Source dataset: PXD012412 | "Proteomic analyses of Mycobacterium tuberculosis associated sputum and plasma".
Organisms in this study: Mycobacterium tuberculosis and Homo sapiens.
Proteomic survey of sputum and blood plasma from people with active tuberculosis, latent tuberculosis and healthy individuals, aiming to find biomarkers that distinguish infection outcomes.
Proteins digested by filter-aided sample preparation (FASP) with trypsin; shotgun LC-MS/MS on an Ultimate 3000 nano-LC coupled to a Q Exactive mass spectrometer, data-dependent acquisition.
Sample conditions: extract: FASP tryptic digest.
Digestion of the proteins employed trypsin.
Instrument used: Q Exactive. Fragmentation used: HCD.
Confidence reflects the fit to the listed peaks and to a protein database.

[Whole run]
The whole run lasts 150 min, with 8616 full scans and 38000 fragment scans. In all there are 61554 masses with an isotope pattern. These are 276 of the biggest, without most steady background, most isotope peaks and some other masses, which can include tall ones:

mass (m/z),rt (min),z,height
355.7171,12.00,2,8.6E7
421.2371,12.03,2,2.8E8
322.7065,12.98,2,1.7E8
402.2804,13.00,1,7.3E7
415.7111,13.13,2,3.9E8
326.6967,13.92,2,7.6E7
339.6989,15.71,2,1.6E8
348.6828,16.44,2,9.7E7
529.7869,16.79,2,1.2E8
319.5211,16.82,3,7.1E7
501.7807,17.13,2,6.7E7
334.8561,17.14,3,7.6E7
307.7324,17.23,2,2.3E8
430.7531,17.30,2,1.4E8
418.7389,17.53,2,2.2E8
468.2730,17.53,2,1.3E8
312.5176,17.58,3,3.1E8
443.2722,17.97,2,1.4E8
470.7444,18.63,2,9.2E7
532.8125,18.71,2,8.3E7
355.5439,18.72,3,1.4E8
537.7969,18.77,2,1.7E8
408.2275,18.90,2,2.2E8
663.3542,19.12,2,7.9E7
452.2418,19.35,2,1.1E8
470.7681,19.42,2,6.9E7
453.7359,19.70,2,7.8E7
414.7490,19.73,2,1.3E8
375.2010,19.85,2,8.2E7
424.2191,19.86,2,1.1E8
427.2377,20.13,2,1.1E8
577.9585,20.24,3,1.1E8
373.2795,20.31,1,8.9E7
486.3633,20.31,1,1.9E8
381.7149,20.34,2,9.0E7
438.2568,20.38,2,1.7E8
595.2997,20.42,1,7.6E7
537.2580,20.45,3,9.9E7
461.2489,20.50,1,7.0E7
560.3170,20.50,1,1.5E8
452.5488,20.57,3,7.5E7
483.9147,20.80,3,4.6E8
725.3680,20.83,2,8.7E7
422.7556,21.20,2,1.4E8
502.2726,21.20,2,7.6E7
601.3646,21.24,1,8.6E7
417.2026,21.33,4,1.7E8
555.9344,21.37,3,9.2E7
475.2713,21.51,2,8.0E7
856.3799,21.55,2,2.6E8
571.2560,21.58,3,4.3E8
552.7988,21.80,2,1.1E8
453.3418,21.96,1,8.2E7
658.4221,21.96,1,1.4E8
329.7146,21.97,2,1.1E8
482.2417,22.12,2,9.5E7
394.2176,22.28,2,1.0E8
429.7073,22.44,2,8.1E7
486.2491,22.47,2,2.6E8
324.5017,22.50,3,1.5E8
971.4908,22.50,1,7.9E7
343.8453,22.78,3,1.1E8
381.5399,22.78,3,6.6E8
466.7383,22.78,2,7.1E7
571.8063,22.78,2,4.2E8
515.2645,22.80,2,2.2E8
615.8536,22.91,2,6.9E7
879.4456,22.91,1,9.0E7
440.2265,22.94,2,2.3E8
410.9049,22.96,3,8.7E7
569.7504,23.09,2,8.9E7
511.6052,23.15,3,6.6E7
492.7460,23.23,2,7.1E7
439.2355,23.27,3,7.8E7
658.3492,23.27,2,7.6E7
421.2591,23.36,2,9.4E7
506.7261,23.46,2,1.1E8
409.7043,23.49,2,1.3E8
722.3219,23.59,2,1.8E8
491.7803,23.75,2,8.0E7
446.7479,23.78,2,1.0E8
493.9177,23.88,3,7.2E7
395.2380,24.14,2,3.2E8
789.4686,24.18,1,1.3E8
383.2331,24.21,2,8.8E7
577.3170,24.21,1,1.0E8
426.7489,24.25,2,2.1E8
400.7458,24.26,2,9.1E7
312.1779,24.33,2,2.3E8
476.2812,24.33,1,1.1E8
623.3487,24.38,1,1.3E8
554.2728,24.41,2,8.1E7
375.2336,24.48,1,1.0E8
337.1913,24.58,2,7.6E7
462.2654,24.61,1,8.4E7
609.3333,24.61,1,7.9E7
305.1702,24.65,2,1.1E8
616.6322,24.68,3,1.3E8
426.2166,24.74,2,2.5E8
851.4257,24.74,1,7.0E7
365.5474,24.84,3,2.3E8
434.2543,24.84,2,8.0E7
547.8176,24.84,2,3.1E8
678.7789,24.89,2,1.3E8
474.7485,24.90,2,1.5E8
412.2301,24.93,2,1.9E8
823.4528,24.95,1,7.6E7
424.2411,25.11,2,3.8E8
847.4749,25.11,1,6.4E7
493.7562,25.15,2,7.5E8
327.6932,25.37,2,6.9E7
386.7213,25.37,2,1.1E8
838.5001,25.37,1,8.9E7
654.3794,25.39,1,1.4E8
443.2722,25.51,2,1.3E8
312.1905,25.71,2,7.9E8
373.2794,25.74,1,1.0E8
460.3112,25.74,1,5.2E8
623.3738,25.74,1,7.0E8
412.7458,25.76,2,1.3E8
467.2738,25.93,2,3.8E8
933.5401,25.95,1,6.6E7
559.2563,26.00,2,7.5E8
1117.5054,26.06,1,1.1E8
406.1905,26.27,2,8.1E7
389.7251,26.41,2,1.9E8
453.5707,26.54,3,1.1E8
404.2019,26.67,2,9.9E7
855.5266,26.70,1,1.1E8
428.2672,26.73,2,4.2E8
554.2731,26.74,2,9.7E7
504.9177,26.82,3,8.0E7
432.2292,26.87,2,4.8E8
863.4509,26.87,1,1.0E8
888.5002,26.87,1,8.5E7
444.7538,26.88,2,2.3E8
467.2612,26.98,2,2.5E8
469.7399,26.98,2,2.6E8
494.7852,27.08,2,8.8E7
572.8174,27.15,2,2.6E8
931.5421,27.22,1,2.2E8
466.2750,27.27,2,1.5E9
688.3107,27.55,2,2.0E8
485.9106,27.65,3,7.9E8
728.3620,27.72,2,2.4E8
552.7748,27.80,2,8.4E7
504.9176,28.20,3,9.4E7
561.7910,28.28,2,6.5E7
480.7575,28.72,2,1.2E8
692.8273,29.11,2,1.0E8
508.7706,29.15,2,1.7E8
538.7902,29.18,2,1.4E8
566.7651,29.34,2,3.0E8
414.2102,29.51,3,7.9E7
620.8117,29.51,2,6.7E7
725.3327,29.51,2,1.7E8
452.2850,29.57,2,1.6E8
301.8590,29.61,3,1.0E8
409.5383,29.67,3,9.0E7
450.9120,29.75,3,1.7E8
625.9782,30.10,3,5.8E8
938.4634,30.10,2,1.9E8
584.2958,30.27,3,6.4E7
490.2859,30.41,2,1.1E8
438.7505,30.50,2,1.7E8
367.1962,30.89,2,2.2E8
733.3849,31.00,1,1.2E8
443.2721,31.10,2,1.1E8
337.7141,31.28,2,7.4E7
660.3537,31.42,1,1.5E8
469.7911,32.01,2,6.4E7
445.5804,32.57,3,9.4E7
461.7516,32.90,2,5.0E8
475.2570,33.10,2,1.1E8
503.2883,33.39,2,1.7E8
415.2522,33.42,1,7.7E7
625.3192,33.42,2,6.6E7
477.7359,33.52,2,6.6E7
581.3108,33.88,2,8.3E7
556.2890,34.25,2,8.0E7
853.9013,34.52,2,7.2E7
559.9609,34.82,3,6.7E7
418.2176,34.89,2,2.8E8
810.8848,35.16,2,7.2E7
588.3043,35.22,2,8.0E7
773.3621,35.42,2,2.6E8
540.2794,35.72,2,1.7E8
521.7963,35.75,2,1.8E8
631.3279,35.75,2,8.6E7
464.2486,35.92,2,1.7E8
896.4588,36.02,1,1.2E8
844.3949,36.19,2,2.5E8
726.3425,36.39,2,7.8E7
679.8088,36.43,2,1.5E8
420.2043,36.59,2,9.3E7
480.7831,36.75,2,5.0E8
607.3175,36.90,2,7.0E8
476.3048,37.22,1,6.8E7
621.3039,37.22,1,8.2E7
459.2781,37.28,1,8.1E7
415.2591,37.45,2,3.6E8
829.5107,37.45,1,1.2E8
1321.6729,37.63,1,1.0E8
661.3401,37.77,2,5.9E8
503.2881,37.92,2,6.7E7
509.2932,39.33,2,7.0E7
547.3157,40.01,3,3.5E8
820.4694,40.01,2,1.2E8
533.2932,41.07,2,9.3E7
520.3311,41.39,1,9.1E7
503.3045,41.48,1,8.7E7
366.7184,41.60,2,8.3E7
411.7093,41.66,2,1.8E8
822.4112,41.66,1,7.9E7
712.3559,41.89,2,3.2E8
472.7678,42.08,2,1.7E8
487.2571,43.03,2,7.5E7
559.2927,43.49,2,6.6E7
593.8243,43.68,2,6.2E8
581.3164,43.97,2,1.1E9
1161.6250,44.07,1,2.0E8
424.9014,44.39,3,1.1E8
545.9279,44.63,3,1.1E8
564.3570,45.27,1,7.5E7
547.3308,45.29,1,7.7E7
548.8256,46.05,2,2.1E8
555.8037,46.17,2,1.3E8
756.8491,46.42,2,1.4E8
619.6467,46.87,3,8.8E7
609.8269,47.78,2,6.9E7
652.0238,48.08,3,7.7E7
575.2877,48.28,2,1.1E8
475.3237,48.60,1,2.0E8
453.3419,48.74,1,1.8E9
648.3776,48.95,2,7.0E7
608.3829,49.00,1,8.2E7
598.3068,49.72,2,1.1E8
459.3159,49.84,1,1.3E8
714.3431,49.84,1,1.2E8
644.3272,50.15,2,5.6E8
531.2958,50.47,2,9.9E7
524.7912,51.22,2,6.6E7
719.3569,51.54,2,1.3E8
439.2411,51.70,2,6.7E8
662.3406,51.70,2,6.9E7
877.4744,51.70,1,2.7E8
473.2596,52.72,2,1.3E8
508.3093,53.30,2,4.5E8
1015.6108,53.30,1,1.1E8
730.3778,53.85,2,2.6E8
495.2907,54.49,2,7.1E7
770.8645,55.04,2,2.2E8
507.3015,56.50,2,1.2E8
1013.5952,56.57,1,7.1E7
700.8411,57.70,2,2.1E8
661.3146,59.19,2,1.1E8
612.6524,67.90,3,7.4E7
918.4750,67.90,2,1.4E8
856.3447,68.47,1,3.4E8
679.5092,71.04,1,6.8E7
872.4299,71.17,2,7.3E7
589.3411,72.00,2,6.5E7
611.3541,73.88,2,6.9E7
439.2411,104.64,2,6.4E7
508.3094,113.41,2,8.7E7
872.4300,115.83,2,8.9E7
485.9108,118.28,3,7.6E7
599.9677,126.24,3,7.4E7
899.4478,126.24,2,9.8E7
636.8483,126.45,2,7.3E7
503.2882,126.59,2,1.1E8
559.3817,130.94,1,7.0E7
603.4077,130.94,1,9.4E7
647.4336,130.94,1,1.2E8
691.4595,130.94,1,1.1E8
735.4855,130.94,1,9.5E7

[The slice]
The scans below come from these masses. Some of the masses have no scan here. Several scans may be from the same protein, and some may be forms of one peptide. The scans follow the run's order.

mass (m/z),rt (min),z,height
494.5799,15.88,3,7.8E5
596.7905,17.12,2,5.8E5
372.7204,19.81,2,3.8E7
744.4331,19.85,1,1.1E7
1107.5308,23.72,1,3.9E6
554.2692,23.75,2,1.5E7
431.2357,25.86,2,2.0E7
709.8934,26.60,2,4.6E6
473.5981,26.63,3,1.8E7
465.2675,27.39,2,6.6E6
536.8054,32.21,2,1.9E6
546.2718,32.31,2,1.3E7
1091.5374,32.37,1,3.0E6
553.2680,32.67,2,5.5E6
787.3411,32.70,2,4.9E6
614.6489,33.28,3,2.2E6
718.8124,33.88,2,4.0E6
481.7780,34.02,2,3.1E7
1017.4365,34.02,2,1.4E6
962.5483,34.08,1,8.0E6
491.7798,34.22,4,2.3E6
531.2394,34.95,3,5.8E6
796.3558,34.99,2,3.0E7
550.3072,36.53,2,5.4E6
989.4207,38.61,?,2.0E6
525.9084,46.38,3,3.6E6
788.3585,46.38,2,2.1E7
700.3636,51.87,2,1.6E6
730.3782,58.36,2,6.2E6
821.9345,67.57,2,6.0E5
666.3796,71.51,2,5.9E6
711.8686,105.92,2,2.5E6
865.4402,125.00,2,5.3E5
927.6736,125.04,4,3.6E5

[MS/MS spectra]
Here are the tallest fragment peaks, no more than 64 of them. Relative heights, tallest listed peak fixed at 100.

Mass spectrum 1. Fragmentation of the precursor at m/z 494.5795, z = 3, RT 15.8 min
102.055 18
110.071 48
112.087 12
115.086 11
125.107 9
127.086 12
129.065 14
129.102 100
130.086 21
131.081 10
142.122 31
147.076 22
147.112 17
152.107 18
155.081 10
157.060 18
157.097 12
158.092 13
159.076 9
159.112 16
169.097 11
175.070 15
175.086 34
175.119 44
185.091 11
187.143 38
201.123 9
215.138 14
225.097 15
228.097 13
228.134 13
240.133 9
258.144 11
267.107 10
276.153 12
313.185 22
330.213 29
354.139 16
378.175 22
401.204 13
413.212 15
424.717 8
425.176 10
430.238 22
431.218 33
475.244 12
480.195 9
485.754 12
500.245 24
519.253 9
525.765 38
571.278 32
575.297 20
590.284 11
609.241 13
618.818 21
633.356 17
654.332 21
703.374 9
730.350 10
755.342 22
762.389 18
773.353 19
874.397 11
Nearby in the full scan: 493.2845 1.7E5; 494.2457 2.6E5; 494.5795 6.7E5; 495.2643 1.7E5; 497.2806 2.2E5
Assignment: SSASVTTTSNASGRR - 0.99
Ion assignments: 112.087: Imm-R-NH3, 147.076: a2, 157.060: b2-H2O, 158.092: y1-NH3, 175.070: b2, 175.119: y1, 228.097: b3-H2O, 240.133: int. ASV-H2O, 258.144: int. ASV, 424.717: y8++, 475.244: y9++, 525.765: y10++, 575.297: y11++, 618.818: y12++, 654.332: y13++, 730.350: y7-NH3

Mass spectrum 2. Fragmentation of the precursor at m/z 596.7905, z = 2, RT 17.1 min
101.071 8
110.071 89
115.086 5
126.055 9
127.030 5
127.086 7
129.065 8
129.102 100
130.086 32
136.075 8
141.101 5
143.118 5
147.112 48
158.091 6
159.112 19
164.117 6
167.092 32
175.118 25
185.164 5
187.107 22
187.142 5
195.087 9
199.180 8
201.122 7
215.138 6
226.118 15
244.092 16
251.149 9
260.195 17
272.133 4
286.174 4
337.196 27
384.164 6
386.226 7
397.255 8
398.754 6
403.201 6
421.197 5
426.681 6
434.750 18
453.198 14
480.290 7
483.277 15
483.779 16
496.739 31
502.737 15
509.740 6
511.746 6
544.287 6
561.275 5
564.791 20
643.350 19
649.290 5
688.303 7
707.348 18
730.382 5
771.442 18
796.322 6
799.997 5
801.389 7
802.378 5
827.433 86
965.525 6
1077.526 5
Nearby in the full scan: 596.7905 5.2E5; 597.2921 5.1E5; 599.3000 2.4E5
Assignment: AGDNKYM[Oxidation]HLK - 0.99
Ion assignments: 101.071: a2, 110.071: Imm-H, 129.065: b2, 129.102: y1-H2O, 130.086: y1-NH3, 136.075: Imm-Y, 147.112: y1, 244.092: b3, 260.195: y2, 397.255: y3, 480.290: y4-CH4SO, 544.287: y4, 561.275: y9++, 564.791: precursor-CH4SO++, 643.350: y5-CH4SO, 649.290: b6, 707.348: y5, 771.442: y6-CH4SO, 796.322: b7

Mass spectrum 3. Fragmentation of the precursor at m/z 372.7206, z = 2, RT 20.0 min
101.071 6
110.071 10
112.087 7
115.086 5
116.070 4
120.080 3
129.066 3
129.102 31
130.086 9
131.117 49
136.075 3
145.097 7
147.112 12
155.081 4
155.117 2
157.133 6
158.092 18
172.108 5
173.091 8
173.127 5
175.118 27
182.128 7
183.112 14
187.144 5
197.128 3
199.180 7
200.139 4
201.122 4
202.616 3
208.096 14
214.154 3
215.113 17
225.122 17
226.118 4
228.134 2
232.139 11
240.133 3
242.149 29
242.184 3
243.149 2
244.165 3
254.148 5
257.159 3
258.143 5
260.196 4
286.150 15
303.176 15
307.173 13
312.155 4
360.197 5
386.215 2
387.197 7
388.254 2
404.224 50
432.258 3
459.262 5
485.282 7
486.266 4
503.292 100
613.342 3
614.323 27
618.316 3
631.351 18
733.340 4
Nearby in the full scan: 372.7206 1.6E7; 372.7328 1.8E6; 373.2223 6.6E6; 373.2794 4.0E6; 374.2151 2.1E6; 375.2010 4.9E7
Assignment: LQVTAGR - 0.99
Ion assignments: 101.071: Imm-Q, 112.087: Imm-R-NH3, 129.066: int. AG, 145.097: int. TA-CO, 155.081: int. TA-H2O, 158.092: y1-NH3, 173.091: int. TA, 173.127: int. VT-CO, 175.118: y1, 183.112: int. VT-H2O, 200.139: int. QV-CO, 201.122: int. VT, 202.616: y4++, 214.154: a2, 215.113: y2-NH3, 225.122: b2-NH3, 228.134: int. QV, 232.139: y2, 242.149: b2, 286.150: y3-NH3, 303.176: y3, 307.173: y6-H2O++, 386.215: y4-H2O, 387.197: y4-NH3, 404.224: y4, 485.282: y5-H2O, 486.266: y5-NH3, 503.292: y5, 613.342: y6-H2O, 614.323: y6-NH3, 631.351: y6

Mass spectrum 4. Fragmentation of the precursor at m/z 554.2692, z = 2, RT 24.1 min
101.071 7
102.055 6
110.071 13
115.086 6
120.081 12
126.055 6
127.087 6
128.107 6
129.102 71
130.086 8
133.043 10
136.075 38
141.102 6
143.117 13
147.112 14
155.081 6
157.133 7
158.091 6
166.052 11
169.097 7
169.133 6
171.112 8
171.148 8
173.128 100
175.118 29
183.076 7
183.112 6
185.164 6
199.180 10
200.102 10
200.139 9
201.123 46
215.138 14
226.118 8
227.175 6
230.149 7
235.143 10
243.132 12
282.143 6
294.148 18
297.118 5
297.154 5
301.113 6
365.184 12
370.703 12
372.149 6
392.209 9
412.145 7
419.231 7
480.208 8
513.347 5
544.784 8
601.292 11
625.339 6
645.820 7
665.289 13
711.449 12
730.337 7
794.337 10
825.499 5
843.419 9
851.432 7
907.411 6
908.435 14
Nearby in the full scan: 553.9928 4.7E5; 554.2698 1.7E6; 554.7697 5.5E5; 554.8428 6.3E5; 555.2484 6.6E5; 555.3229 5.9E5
Assignment: SLLEGQDAKM[Oxidation] - 0.99
Ion assignments: 101.071: Imm-Q, 102.055: Imm-E, 166.052: y1, 173.128: a2, 183.112: b2-H2O, 201.123: b2, 230.149: y2-CH4SO, 294.148: y2, 301.113: int. GQD, 365.184: y3, 372.149: int. GQDA, 480.208: y4, 601.292: y6-CH4SO, 665.289: y6, 730.337: y7-CH4SO, 794.337: y7, 843.419: y8-CH4SO, 907.411: y8

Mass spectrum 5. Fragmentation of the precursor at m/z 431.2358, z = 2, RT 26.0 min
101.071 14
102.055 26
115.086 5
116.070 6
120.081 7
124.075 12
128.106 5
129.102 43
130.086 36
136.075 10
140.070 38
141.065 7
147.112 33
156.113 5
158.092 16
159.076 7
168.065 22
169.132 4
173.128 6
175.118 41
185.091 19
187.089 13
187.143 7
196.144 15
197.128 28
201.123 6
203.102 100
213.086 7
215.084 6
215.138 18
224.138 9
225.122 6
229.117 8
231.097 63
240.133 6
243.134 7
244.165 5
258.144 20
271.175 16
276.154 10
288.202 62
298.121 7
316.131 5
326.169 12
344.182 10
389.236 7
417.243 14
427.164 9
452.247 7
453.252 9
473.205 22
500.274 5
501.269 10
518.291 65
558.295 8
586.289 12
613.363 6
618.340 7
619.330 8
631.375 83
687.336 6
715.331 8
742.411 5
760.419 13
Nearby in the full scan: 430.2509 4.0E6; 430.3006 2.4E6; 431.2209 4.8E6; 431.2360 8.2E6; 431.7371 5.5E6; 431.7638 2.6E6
Assignment: TEITELR - 0.99
Ion assignments: 102.055: Imm-E, 158.092: y1-NH3, 175.118: y1, 187.143: int. IT-CO, 197.128: int. IT-H2O, 203.102: a2, 213.086: b2-H2O, 215.138: int. IT, 225.122: int. EI-H2O, 231.097: b2, 243.134: int. EI, 271.175: y2-NH3, 288.202: y2, 326.169: b3-H2O, 344.182: b3, 417.243: y3, 501.269: y4-NH3, 518.291: y4, 613.363: y5-H2O, 631.375: y5, 742.411: y6-H2O, 760.419: y6

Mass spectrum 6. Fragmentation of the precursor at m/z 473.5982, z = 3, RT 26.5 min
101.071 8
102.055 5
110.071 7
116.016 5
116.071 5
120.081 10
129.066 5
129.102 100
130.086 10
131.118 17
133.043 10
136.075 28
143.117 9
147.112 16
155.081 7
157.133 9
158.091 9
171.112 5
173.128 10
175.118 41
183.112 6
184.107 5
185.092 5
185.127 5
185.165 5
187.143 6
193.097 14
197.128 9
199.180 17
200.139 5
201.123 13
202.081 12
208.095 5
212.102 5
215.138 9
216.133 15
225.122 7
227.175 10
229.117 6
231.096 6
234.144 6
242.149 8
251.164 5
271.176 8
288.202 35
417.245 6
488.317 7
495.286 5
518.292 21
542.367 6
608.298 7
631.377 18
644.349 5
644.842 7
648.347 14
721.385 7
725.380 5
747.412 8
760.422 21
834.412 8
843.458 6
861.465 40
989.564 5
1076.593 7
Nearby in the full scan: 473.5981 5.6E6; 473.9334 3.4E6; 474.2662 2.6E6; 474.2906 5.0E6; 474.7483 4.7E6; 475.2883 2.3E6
Compared with scan 5, this peptide measures about 557.32 Da heavier. Shared peaks include scan 5's y1, y2, y3, y4, y5 and y6.
Assignment: IQTSKTEITELR - 0.99
Ion assignments: 101.071: Imm-Q, 102.055: Imm-E, 158.091: y1-NH3, 175.118: y1, 225.122: b2-NH3, 242.149: b2, 271.176: y2-NH3, 288.202: y2, 417.245: y3, 495.286: y8++, 518.292: y4, 631.377: y5, 644.349: y11-H2O++, 644.842: y11-NH3++, 760.422: y6, 843.458: y7-H2O, 861.465: y7, 989.564: y8, 1076.593: y9

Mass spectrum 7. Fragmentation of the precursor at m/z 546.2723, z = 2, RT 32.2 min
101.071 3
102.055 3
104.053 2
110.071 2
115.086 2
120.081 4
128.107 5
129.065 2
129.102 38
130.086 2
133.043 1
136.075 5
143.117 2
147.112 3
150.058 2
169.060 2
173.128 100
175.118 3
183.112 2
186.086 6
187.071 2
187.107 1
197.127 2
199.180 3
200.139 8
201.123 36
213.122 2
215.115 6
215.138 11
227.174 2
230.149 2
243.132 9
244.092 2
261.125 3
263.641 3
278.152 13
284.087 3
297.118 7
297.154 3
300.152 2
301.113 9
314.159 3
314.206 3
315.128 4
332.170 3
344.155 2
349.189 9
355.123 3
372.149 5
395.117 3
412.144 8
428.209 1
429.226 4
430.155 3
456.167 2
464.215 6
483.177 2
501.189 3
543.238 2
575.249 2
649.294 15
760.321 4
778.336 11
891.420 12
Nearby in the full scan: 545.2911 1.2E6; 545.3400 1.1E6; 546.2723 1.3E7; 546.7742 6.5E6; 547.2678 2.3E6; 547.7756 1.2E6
Against scan 4, the neutral mass is about 15.99 Da lighter. The peaks in common include that scan's b2. Moved by the same mass: that scan's y1 to 150.058, y2 to 278.152, y3 to 349.189, y4 to 464.215, y6 to 649.294.
Assignment: SLLEGQDAKM - 0.99
Ion assignments: 101.071: Imm-Q, 102.055: Imm-E, 104.053: Imm-M, 150.058: y1, 169.060: int. EG-H2O, 173.128: a2, 183.112: b2-H2O, 186.086: int. GQ, 187.071: int. EG, 199.180: int. LL-CO, 200.139: int. AK, 201.123: b2, 215.138: int. LE-CO, 227.174: int. LL, 243.132: int. LE, 244.092: int. QD, 261.125: y2-NH3, 278.152: y2, 297.118: int. EGQ-H2O, 300.152: int. LEG, 301.113: int. GQD, 314.206: b3, 315.128: int. EGQ, 349.189: y3, 372.149: int. GQDA, 428.209: int. LEGQ, 430.155: int. EGQD, 464.215: y4, 575.249: y5-NH3, 649.294: y6, 760.321: y7-H2O, 778.336: y7, 891.420: y8

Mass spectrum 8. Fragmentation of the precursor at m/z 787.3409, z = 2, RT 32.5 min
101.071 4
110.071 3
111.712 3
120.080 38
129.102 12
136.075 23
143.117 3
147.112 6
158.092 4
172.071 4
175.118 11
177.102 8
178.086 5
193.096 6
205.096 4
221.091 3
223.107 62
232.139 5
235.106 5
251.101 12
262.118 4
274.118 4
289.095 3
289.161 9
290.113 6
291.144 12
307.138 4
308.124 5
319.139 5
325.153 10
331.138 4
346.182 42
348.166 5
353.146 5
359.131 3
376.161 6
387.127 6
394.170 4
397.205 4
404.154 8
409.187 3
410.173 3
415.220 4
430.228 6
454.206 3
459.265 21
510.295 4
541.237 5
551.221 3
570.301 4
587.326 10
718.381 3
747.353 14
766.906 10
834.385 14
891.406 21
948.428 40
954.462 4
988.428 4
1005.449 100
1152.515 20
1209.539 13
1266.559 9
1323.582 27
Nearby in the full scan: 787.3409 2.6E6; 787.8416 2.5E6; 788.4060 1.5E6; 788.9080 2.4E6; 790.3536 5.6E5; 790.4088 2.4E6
Assignment: SYGGGFGGGSC[Carbamidomethyl]QLGGGR - 0.99
Ion assignments: 101.071: Imm-Q, 120.080: Imm-F, 136.075: Imm-Y, 158.092: y1-NH3, 172.071: int. GGG, 175.118: y1, 177.102: int. GF-CO, 193.096: int. YG-CO, 205.096: int. GF, 221.091: int. YG, 223.107: a2, 232.139: y2, 251.101: b2, 262.118: int. GGF, 289.095: int. C[Carbamidomethyl]Q, 289.161: y3, 290.113: b3-H2O, 308.124: b3, 319.139: int. GGGF, 346.182: y4, 404.154: b5-H2O, 409.187: y8-NH3++, 459.265: y5, 551.221: b6-H2O, 570.301: y6-NH3, 587.326: y6, 747.353: y7, 834.385: y8, 891.406: y9, 948.428: y10, 988.428: y11-NH3, 1005.449: y11, 1152.515: y12, 1209.539: y13, 1266.559: y14, 1323.582: y15

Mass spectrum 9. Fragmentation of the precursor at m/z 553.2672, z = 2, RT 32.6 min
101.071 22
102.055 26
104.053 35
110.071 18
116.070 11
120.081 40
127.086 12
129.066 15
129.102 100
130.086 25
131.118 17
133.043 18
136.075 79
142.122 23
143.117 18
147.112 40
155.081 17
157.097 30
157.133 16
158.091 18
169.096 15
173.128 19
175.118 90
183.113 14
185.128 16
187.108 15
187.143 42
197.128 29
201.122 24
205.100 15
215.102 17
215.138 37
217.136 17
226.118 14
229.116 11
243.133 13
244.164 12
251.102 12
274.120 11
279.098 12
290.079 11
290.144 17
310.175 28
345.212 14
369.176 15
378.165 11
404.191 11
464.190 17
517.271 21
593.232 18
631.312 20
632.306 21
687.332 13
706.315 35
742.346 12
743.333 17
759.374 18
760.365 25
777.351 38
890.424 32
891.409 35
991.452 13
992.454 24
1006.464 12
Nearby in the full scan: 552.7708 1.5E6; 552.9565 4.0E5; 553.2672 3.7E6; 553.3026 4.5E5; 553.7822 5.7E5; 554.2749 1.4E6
Assignment: ITMQN[Deamidated]LNDR - 0.70; else LTMQN[Deamidated]LNDR - 0.25; else ITMQ[Deamidated]NLNDR - 0.05
Ion assignments, taking the likeliest candidate: 101.071: Imm-Q, 104.053: Imm-M, 158.091: y1-NH3, 175.118: y1, 187.143: a2, 197.128: b2-H2O, 215.138: b2, 290.144: y2, 404.191: y3, 517.271: y4, 632.306: y5, 742.346: y6-H2O, 743.333: y6-NH3, 760.365: y6, 891.409: y7, 992.454: y8

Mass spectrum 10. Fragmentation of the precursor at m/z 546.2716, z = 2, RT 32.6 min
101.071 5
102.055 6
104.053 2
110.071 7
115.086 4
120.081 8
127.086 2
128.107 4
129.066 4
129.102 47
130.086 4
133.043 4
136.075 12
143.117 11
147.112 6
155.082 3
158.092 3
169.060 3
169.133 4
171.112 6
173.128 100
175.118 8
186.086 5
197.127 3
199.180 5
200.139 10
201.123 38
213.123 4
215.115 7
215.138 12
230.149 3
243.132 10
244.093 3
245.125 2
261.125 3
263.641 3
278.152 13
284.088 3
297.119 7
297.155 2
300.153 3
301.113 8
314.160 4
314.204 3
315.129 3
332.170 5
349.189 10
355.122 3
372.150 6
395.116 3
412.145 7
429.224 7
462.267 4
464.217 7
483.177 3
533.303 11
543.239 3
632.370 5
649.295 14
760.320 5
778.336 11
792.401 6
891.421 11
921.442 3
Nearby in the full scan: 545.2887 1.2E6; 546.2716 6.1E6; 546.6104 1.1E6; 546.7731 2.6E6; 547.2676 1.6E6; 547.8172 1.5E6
Same precursor as scan 7 and at about the same time. Recurring here: that scan's b2, b3, y2, y3, y4, y6, y7 and y8.
Assignment: SLLEGQDAKM - 0.99
Ion assignments: 101.071: Imm-Q, 102.055: Imm-E, 104.053: Imm-M, 158.092: int. GQ-CO, 173.128: a2, 186.086: int. GQ, 200.139: int. AK, 201.123: b2, 215.138: int. LE-CO, 243.132: int. LE, 244.093: int. QD, 261.125: y2-NH3, 278.152: y2, 297.119: int. EGQ-H2O, 300.153: int. LEG, 301.113: int. GQD, 314.204: b3, 315.129: int. EGQ, 349.189: y3, 372.150: int. GQDA, 464.217: y4, 649.295: y6, 760.320: y7-H2O, 778.336: y7, 891.421: y8

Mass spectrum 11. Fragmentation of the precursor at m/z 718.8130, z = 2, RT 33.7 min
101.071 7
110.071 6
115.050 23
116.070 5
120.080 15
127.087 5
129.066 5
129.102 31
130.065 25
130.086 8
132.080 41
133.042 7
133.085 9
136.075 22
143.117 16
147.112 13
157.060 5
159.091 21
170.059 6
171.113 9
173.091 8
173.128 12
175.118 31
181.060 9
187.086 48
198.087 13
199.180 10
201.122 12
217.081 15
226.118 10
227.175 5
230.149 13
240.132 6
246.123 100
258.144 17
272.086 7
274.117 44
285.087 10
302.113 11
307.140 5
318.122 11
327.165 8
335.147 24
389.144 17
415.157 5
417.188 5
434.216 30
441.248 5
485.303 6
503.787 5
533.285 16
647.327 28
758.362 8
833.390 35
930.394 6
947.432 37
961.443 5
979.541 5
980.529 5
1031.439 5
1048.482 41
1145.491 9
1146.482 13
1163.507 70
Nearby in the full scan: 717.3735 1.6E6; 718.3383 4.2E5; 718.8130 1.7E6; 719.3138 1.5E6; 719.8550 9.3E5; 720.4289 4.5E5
Assignment: SWDTNDANVVC[Carbamidomethyl]R - 0.99
Ion assignments: 133.042: Imm-C(cam), 159.091: Imm-W, 175.118: y1, 217.081: int. DT, 246.123: a2, 274.117: b2, 302.113: int. WD, 318.122: y2-NH3, 335.147: y2, 389.144: b3, 415.157: int. NDAN, 417.188: y3-NH3, 434.216: y3, 533.285: y4, 647.327: y5, 833.390: y7, 947.432: y8, 1048.482: y9, 1145.491: y10-H2O, 1146.482: y10-NH3, 1163.507: y10

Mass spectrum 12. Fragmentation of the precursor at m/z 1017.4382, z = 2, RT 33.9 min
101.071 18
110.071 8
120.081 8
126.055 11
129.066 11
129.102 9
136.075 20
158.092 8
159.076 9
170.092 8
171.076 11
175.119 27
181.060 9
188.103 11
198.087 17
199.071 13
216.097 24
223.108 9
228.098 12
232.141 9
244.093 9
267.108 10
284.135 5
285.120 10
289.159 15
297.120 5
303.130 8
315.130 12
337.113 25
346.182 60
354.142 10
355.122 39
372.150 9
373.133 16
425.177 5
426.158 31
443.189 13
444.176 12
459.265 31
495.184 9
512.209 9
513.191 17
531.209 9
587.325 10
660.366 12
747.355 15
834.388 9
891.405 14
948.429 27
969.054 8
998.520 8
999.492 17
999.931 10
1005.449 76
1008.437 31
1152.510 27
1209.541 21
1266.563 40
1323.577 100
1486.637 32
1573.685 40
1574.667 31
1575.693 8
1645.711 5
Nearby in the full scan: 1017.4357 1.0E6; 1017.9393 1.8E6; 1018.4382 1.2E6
Relative to scan 8, the neutral mass is about 460.19 Da heavier. The peaks in common include scan 8's y8, y9, y10, y11, y12, y13, y14 and y15.
Assignment: QSSSASYGGGFGGGSC[Carbamidomethyl]QLGGGR - 0.99
Ion assignments: 101.071: a1, 120.081: Imm-F, 136.075: Imm-Y, 158.092: y1-NH3, 159.076: int. SA, 175.119: y1, 188.103: a2, 198.087: b2-H2O, 199.071: b2-NH3, 216.097: b2, 232.141: y2, 285.120: b3-H2O, 289.159: y3, 303.130: b3, 346.182: y4, 372.150: b4-H2O, 373.133: b4-NH3, 443.189: b5-H2O, 444.176: b5-NH3, 459.265: y5, 531.209: b6-NH3, 587.325: y6, 747.355: y7, 834.388: y8, 891.405: y9, 948.429: y10, 1005.449: y11, 1008.437: precursor-H2O++, 1152.510: y12, 1209.541: y13, 1266.563: y14, 1323.577: y15, 1486.637: y16, 1573.685: y17

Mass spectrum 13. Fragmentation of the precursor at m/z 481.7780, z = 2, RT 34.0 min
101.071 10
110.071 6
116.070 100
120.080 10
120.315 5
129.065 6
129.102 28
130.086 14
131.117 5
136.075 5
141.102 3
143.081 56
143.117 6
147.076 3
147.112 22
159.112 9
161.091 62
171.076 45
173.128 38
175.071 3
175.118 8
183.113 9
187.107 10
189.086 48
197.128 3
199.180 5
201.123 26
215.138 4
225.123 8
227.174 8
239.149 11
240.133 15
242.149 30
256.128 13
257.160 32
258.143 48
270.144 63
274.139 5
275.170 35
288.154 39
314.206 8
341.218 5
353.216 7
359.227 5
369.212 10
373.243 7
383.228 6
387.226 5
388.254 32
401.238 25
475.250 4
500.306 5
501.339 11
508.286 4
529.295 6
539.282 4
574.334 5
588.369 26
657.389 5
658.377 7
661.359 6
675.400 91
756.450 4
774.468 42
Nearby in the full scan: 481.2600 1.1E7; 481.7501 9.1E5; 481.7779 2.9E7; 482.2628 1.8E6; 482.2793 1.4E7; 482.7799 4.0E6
Assignment: STVSSLLQK - 0.99
Ion assignments: 101.071: Imm-Q, 129.102: y1-H2O, 130.086: y1-NH3, 147.076: int. SS-CO, 147.112: y1, 159.112: int. VS-CO, 161.091: a2, 171.076: b2-H2O, 173.128: int. TV-CO, 175.071: int. SS, 183.113: int. TV-H2O, 187.107: int. VS, 189.086: b2, 199.180: int. LL-CO, 201.123: int. TV, 227.174: int. LL, 242.149: int. LQ, 256.128: int. VSS-H2O, 257.160: y2-H2O, 258.143: y2-NH3, 270.144: b3-H2O, 274.139: int. VSS, 275.170: y2, 288.154: b3, 314.206: int. SLL, 388.254: y3, 401.238: int. SSLL, 501.339: y4, 588.369: y5, 657.389: y6-H2O, 658.377: y6-NH3, 675.400: y6, 774.468: y7

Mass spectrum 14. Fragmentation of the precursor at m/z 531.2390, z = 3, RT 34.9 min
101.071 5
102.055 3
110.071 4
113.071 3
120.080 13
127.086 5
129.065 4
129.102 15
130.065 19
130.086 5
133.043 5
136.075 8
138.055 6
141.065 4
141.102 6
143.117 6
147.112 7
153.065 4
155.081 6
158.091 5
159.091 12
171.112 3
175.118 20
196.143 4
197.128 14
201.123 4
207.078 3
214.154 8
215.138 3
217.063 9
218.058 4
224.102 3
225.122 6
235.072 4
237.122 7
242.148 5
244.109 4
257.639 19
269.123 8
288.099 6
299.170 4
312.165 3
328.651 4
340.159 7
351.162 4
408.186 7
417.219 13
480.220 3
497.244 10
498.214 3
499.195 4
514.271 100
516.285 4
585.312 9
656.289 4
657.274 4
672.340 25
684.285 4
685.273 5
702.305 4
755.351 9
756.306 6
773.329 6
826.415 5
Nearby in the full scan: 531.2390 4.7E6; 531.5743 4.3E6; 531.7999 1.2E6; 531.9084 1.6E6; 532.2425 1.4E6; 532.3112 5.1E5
Assignment: QLGC[Carbamidomethyl]GWAM[Oxidation]SAPGNAR - 0.99
Ion assignments: 101.071: a1, 127.086: int. PG-CO, 133.043: Imm-C(cam), 143.117: int. LG-CO, 155.081: int. PG, 158.091: y1-NH3, 159.091: Imm-W, 171.112: int. LG, 175.118: y1, 207.078: int. M[Oxidation]S-CO, 214.154: a2, 217.063: int. M[Oxidation]S-H2O, 218.058: int. GC[Carbamidomethyl], 225.122: b2-NH3, 235.072: int. M[Oxidation]S, 242.148: b2, 244.109: int. GW, 257.639: y5++, 269.123: int. PGN, 299.170: b3, 340.159: int. APGN, 417.219: y4, 497.244: y5-NH3, 498.214: b5-H2O, 499.195: b5-NH3, 514.271: y5, 585.312: y6, 672.340: y7, 684.285: b6-H2O, 685.273: b6-NH3, 702.305: b6, 756.306: b7-NH3, 826.415: y9-CH4SO

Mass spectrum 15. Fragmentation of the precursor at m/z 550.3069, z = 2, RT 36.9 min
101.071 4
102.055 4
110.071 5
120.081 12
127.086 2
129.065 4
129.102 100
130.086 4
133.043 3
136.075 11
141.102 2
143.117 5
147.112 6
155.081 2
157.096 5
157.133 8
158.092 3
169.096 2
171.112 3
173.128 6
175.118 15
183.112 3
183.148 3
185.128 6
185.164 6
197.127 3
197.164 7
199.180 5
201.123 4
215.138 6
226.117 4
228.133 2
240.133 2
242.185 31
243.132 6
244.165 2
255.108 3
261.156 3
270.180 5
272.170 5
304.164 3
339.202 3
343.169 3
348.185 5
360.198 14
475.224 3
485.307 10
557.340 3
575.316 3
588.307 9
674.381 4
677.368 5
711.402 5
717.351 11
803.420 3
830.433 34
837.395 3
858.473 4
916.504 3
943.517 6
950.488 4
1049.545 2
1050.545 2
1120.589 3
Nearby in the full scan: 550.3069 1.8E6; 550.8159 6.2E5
Assignment: [Carbamidomethyl]-VILEIDNAR - 0.90
Ion assignments: 102.055: Imm-E, 129.102: a1, 157.096: b1, 158.092: y1-NH3, 175.118: y1, 215.138: int. LE-CO, 242.185: a2, 243.132: int. LE, 270.180: b2, 343.169: y3-NH3, 360.198: y3, 475.224: y4, 588.307: y5, 717.351: y6, 830.433: y7, 943.517: y8

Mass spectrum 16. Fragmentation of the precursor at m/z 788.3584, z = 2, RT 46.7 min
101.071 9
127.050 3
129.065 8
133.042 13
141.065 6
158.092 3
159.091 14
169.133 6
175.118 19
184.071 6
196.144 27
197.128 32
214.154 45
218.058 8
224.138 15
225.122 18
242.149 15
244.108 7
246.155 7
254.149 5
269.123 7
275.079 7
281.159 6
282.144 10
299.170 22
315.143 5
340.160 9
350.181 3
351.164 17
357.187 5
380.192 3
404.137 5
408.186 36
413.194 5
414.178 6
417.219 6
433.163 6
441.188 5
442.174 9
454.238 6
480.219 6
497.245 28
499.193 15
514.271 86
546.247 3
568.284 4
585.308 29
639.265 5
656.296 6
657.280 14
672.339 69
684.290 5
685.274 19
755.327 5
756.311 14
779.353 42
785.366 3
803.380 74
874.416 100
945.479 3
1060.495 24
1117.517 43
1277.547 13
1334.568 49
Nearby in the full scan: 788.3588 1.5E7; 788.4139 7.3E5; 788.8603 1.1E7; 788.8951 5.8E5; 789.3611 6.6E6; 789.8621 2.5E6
Against scan 14, the neutral mass is about 15.99 Da lighter. Recurring here: that scan's b2, b3, y1, y4, y5, y6 and y7.
Assignment: QLGC[Carbamidomethyl]GWAMSAPGNAR - 0.99
Ion assignments: 101.071: a1, 133.042: Imm-C(cam), 158.092: y1-NH3, 159.091: Imm-W, 175.118: y1, 214.154: a2, 218.058: int. GC[Carbamidomethyl], 224.138: b2-H2O, 225.122: b2-NH3, 242.149: b2, 244.108: int. GW, 246.155: y2, 269.123: int. PGN, 275.079: int. GC[Carbamidomethyl]G, 281.159: b3-H2O, 282.144: b3-NH3, 299.170: b3, 315.143: int. GWA, 340.160: int. APGN, 404.137: int. C[Carbamidomethyl]GW, 417.219: y4, 441.188: b4-H2O, 442.174: b4-NH3, 497.245: y5-NH3, 499.193: b5-NH3, 514.271: y5, 568.284: y6-NH3, 585.308: y6, 672.339: y7, 684.290: b6-H2O, 685.274: b6-NH3, 755.327: b7-H2O, 756.311: b7-NH3, 779.353: precursor-H2O++, 785.366: y8-H2O, 803.380: y8, 874.416: y9, 1060.495: y10, 1117.517: y11, 1277.547: y12, 1334.568: y13

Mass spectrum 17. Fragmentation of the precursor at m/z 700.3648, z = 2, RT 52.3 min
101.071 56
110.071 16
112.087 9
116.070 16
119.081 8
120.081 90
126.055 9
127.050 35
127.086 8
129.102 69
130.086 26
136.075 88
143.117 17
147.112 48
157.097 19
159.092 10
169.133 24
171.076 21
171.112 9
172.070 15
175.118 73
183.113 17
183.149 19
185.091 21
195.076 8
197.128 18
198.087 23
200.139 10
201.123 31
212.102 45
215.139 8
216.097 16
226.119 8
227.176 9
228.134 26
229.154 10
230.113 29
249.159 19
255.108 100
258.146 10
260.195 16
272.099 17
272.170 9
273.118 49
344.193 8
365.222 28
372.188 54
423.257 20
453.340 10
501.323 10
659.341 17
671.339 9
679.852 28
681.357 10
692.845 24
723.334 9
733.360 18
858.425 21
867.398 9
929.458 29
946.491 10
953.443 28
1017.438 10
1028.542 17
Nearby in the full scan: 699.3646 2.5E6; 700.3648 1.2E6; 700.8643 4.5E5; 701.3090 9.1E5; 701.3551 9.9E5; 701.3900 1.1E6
Assignment: [Carbamyl]-TQVVAGTNYYIK - 0.90
Ion assignments: 101.071: Imm-Q, 129.102: y1-H2O, 130.086: y1-NH3, 136.075: Imm-Y, 147.112: y1, 212.102: int. AGT-H2O, 228.134: int. VAG, 230.113: int. AGT, 255.108: b2-H2O, 260.195: y2, 273.118: b2, 344.193: a3, 372.188: b3, 423.257: y3, 858.425: y7, 929.458: y8, 1028.542: y9

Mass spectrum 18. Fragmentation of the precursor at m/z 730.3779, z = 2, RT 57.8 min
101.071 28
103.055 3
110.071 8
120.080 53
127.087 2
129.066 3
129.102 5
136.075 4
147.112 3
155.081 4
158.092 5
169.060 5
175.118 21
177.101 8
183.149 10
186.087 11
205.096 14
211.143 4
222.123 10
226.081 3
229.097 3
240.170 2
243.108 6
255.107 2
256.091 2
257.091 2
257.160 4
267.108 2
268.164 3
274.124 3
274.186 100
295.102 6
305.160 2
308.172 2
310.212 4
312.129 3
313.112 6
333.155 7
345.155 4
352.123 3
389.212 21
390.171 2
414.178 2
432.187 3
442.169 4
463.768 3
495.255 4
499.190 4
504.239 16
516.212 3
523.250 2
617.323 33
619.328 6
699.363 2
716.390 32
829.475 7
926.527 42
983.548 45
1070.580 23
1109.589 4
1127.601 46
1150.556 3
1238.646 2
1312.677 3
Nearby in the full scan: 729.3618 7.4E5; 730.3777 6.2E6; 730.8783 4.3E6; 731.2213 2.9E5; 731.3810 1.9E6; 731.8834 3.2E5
Assignment: FGQGSGPIVLDDVR - 0.99
Ion assignments: 101.071: Imm-Q, 120.080: Imm-F, 127.087: int. GP-CO, 155.081: int. GP, 158.092: y1-NH3, 175.118: y1, 177.101: a2, 183.149: int. PI-CO, 186.087: int. GQ, 205.096: b2, 211.143: int. PI, 243.108: int. GQG, 257.160: y2-NH3, 268.164: int. GPI, 274.186: y2, 305.160: a3, 310.212: int. PIV, 333.155: b3, 389.212: y3, 390.171: b4, 463.768: y8++, 504.239: y4, 617.323: y5, 619.328: y12-H2O++, 699.363: y6-NH3, 716.390: y6, 829.475: y7, 926.527: y8, 983.548: y9, 1070.580: y10, 1109.589: y11-H2O, 1127.601: y11, 1312.677: y13

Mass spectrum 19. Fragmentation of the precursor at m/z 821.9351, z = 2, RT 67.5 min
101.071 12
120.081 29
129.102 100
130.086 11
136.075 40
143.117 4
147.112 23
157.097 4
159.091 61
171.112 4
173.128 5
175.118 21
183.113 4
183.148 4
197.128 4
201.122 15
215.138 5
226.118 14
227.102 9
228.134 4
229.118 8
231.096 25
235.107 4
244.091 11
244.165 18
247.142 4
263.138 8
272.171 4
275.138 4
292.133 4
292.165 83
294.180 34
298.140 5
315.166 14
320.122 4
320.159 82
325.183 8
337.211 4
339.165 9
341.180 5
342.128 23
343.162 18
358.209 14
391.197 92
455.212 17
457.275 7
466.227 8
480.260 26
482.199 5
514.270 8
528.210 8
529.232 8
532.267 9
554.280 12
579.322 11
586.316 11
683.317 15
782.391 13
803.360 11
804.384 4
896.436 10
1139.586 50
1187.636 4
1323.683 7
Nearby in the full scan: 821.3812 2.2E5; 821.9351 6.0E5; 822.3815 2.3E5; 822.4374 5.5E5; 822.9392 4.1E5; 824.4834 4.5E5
Assignment: [Carbamidomethyl]-VYALPEDLVEVNPK - 0.85; else other - 0.15
Ion assignments: 129.102: a1, 130.086: y1-NH3, 136.075: Imm-Y, 147.112: y1, 157.097: b1, 201.122: int. DL-CO, 227.102: int. PE, 229.118: int. DL, 235.107: int. YA, 244.165: y2, 292.165: a2, 320.159: b2, 341.180: y3-NH3, 342.128: int. PED, 343.162: int. EVN, 358.209: y3, 391.197: b3, 455.212: int. LPED, 457.275: y4, 554.280: int. PEDLV, 586.316: y5, 1139.586: y10

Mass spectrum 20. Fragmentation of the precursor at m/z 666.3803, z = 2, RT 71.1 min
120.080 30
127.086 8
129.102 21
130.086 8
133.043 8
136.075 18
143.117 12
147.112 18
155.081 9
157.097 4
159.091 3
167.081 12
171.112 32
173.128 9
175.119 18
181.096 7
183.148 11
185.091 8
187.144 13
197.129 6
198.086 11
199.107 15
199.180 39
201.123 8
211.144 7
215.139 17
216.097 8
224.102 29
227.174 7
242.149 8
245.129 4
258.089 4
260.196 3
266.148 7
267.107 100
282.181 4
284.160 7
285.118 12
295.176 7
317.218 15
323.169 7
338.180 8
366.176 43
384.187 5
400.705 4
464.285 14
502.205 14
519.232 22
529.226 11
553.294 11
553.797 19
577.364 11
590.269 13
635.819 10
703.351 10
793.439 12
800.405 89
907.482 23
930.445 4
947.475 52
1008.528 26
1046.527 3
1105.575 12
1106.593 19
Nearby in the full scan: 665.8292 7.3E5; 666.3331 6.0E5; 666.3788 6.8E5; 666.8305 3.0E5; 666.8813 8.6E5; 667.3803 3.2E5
Assignment: LLPTNTDIFGLK - 0.99
Ion assignments: 120.080: Imm-F, 129.102: y1-H2O, 130.086: y1-NH3, 147.112: y1, 199.180: a2, 227.174: b2, 260.196: y2, 317.218: y3, 464.285: y4, 553.294: y10++, 577.364: y5, 793.439: y7, 907.482: y8, 1008.528: y9, 1105.575: y10

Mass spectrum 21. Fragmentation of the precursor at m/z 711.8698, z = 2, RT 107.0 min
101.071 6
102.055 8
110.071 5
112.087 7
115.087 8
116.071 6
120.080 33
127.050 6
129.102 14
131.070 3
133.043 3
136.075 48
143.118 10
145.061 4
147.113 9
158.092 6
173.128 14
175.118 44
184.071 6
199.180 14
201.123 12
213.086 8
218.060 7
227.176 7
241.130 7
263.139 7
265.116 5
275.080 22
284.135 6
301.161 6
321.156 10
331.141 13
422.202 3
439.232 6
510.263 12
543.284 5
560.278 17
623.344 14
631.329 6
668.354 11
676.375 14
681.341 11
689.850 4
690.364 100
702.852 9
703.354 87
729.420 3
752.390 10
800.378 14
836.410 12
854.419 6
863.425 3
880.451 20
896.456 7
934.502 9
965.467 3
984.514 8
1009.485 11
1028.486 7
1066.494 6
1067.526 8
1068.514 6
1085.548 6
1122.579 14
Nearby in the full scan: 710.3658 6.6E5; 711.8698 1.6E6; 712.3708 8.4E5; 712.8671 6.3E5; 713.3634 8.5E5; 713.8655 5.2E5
Assignment: [Carbamyl]-TRLEQEIATYR - 0.85; else other - 0.15
Ion assignments: 101.071: Imm-Q, 102.055: Imm-E, 112.087: Imm-R-NH3, 136.075: Imm-Y, 145.061: b1, 158.092: y1-NH3, 175.118: y1, 265.116: int. TY, 284.135: b2-NH3, 301.161: b2, 321.156: y2-NH3, 422.202: y3-NH3, 439.232: y3, 510.263: y4, 543.284: b4, 623.344: y5, 631.329: y10-NH3++, 702.852: precursor-H2O++, 703.354: precursor-NH3++, 752.390: y6, 800.378: b6, 863.425: y7-NH3, 880.451: y7, 896.456: b7-NH3, 984.514: b8, 1009.485: y8, 1068.514: b9-NH3, 1085.548: b9, 1122.579: y9

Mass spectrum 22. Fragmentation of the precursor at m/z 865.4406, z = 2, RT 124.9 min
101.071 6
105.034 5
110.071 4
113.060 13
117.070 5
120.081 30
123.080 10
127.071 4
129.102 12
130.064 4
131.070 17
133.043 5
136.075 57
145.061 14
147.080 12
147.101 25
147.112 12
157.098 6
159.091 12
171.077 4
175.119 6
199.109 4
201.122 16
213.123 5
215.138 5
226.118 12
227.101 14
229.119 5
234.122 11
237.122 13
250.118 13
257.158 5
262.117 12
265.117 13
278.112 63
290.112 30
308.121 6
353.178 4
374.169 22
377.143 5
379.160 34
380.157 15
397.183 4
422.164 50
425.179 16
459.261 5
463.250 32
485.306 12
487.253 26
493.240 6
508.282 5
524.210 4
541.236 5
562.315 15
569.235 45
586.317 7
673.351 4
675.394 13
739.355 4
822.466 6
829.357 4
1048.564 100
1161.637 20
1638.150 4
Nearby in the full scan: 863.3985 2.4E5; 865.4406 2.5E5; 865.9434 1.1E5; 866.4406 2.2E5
Assignment: [Carbamyl]-TYNFLPEFLVSTQK - 0.90
Ion assignments: 101.071: Imm-Q, 120.081: Imm-F, 129.102: y1-H2O, 136.075: Imm-Y, 145.061: b1, 147.112: y1, 227.101: int. PE, 234.122: int. NF-CO, 250.118: int. YN-CO, 257.158: y2-H2O, 262.117: int. NF, 278.112: int. YN, 290.112: b2-H2O, 308.121: b2, 374.169: int. PEF, 422.164: b3, 425.179: int. YNF, 463.250: y4, 487.253: int. FLPE, 541.236: a4, 562.315: y5, 569.235: b4, 586.317: int. PEFLV, 673.351: int. PEFLVS, 675.394: y6, 822.466: y7, 1048.564: y9, 1161.637: y10

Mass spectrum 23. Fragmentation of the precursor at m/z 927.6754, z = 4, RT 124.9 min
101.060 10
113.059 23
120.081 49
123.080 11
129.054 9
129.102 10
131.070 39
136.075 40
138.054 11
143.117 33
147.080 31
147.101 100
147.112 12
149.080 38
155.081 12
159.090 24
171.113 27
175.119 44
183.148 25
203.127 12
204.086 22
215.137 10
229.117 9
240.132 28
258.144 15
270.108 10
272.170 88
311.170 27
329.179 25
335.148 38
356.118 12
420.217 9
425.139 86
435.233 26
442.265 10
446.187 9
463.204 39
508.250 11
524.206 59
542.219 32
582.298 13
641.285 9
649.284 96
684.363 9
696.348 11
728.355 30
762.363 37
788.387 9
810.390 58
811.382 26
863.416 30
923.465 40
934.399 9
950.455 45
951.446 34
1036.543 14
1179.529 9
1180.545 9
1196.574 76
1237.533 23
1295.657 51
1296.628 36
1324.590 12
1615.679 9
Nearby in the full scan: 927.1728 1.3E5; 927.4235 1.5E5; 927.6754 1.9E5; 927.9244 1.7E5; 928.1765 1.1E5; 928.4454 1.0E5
Assignment: AVSALGNAYFGSGSGPITLDDVEC[Carbamidomethyl]SGTESTLWQC[Carbamidomethyl]R at M+2 - 0.90
Ion assignments: 120.081: Imm-F, 136.075: Imm-Y, 143.117: a2, 159.090: Imm-W, 171.113: b2, 175.119: y1, 240.132: b3-H2O, 258.144: b3, 311.170: b4-H2O, 329.179: b4, 335.148: y2, 442.265: b5, 446.187: y3-NH3, 463.204: y3, 649.284: y4, 684.363: b8, 762.363: y5, 863.416: y6, 950.455: y7, 1180.545: y9, 1324.590: y11

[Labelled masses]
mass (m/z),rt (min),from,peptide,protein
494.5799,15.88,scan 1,SSASVTTTSNASGRR,"KRT13 (or a close relative), a contaminant"
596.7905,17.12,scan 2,AGDNKYM[Oxidation]HLK,CSTA
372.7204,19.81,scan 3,LQVTAGR,"KRT6A (or a close relative), a contaminant"
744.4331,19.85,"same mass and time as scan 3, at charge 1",LQVTAGR,"KRT6A (or a close relative), a contaminant"
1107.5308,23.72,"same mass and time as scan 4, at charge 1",SLLEGQDAKM[Oxidation],"KRT13 (or a close relative), a contaminant"
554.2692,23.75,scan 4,SLLEGQDAKM[Oxidation],"KRT13 (or a close relative), a contaminant"
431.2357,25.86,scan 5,TEITELR,"KRT13 (or a close relative), a contaminant"
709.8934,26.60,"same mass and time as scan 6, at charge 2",IQTSKTEITELR,"KRT13 (or a close relative), a contaminant"
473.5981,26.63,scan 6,IQTSKTEITELR,"KRT13 (or a close relative), a contaminant"
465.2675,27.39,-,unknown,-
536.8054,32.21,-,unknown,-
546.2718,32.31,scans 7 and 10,SLLEGQDAKM,"KRT13 (or a close relative), a contaminant"
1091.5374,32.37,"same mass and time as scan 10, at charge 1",SLLEGQDAKM,"KRT13 (or a close relative), a contaminant"
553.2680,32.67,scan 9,ITMQN[Deamidated]LNDR (site uncertain),"KRT13 (or a close relative), a contaminant"
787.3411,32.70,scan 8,SYGGGFGGGSC[Carbamidomethyl]QLGGGR,"KRT13 (or a close relative), a contaminant"
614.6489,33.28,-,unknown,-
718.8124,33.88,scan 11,SWDTNDANVVC[Carbamidomethyl]R,DMBT1
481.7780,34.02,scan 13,STVSSLLQK,BPIFA2
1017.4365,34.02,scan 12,QSSSASYGGGFGGGSC[Carbamidomethyl]QLGGGR,"KRT13 (or a close relative), a contaminant"
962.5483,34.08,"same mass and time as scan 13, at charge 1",STVSSLLQK,BPIFA2
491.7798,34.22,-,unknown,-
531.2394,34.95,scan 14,QLGC[Carbamidomethyl]GWAM[Oxidation]SAPGNAR,DMBT1
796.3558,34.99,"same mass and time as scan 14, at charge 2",QLGC[Carbamidomethyl]GWAM[Oxidation]SAPGNAR,DMBT1
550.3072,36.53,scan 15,[Carbamidomethyl]-VILEIDNAR,"KRT13 (or a close relative), a contaminant"
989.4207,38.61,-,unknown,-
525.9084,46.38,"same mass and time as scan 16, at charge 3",QLGC[Carbamidomethyl]GWAMSAPGNAR,DMBT1
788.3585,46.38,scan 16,QLGC[Carbamidomethyl]GWAMSAPGNAR,DMBT1
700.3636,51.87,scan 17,[Carbamyl]-TQVVAGTNYYIK,CSTA
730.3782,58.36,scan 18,FGQGSGPIVLDDVR,DMBT1
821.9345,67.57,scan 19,[Carbamidomethyl]-VYALPEDLVEVNPK,LCP1
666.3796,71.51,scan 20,LLPTNTDIFGLK,BPIFA2
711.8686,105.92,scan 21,[Carbamyl]-TRLEQEIATYR,"KRT13 (or a close relative), a contaminant"
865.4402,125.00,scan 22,[Carbamyl]-TYNFLPEFLVSTQK,SERPINB1
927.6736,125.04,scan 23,AVSALGNAYFGSGSGPITLDDVEC[Carbamidomethyl]SGTESTLWQC[Carbamidomethyl]R at M+2,DMBT1

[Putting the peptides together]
- Scans 1, 4, 5, 6, 7, 8, 9, 10, 12, 15 and 21: 9 peptides of Keratin, type I cytoskeletal 13 (KRT13, P13646), a common contaminant. These scans cover residues 6-27, 106-114, 176-184, 314-325, 396-416 and 437-451 of its 458 residues. 4 of the peptides could also come from a close relative.
- Scans 2 and 17: 2 peptides of Cystatin-A (CSTA, P01040). These scans cover residues 45-56 and 59-68 of its 98 residues.
- Scans 11, 14, 16, 18 and 23: 4 peptides of Scavenger receptor cysteine-rich domain-containing protein DMBT1 (DMBT1, Q9UGM3). These scans cover residues 130-141, 289-302, 1033-1047 and 1932-1966 of its 2413 residues.
- Scans 13 and 20: 2 peptides of BPI fold-containing family A member 2 (BPIFA2, Q96DR5). These scans cover residues 92-103 and 206-214 of its 249 residues.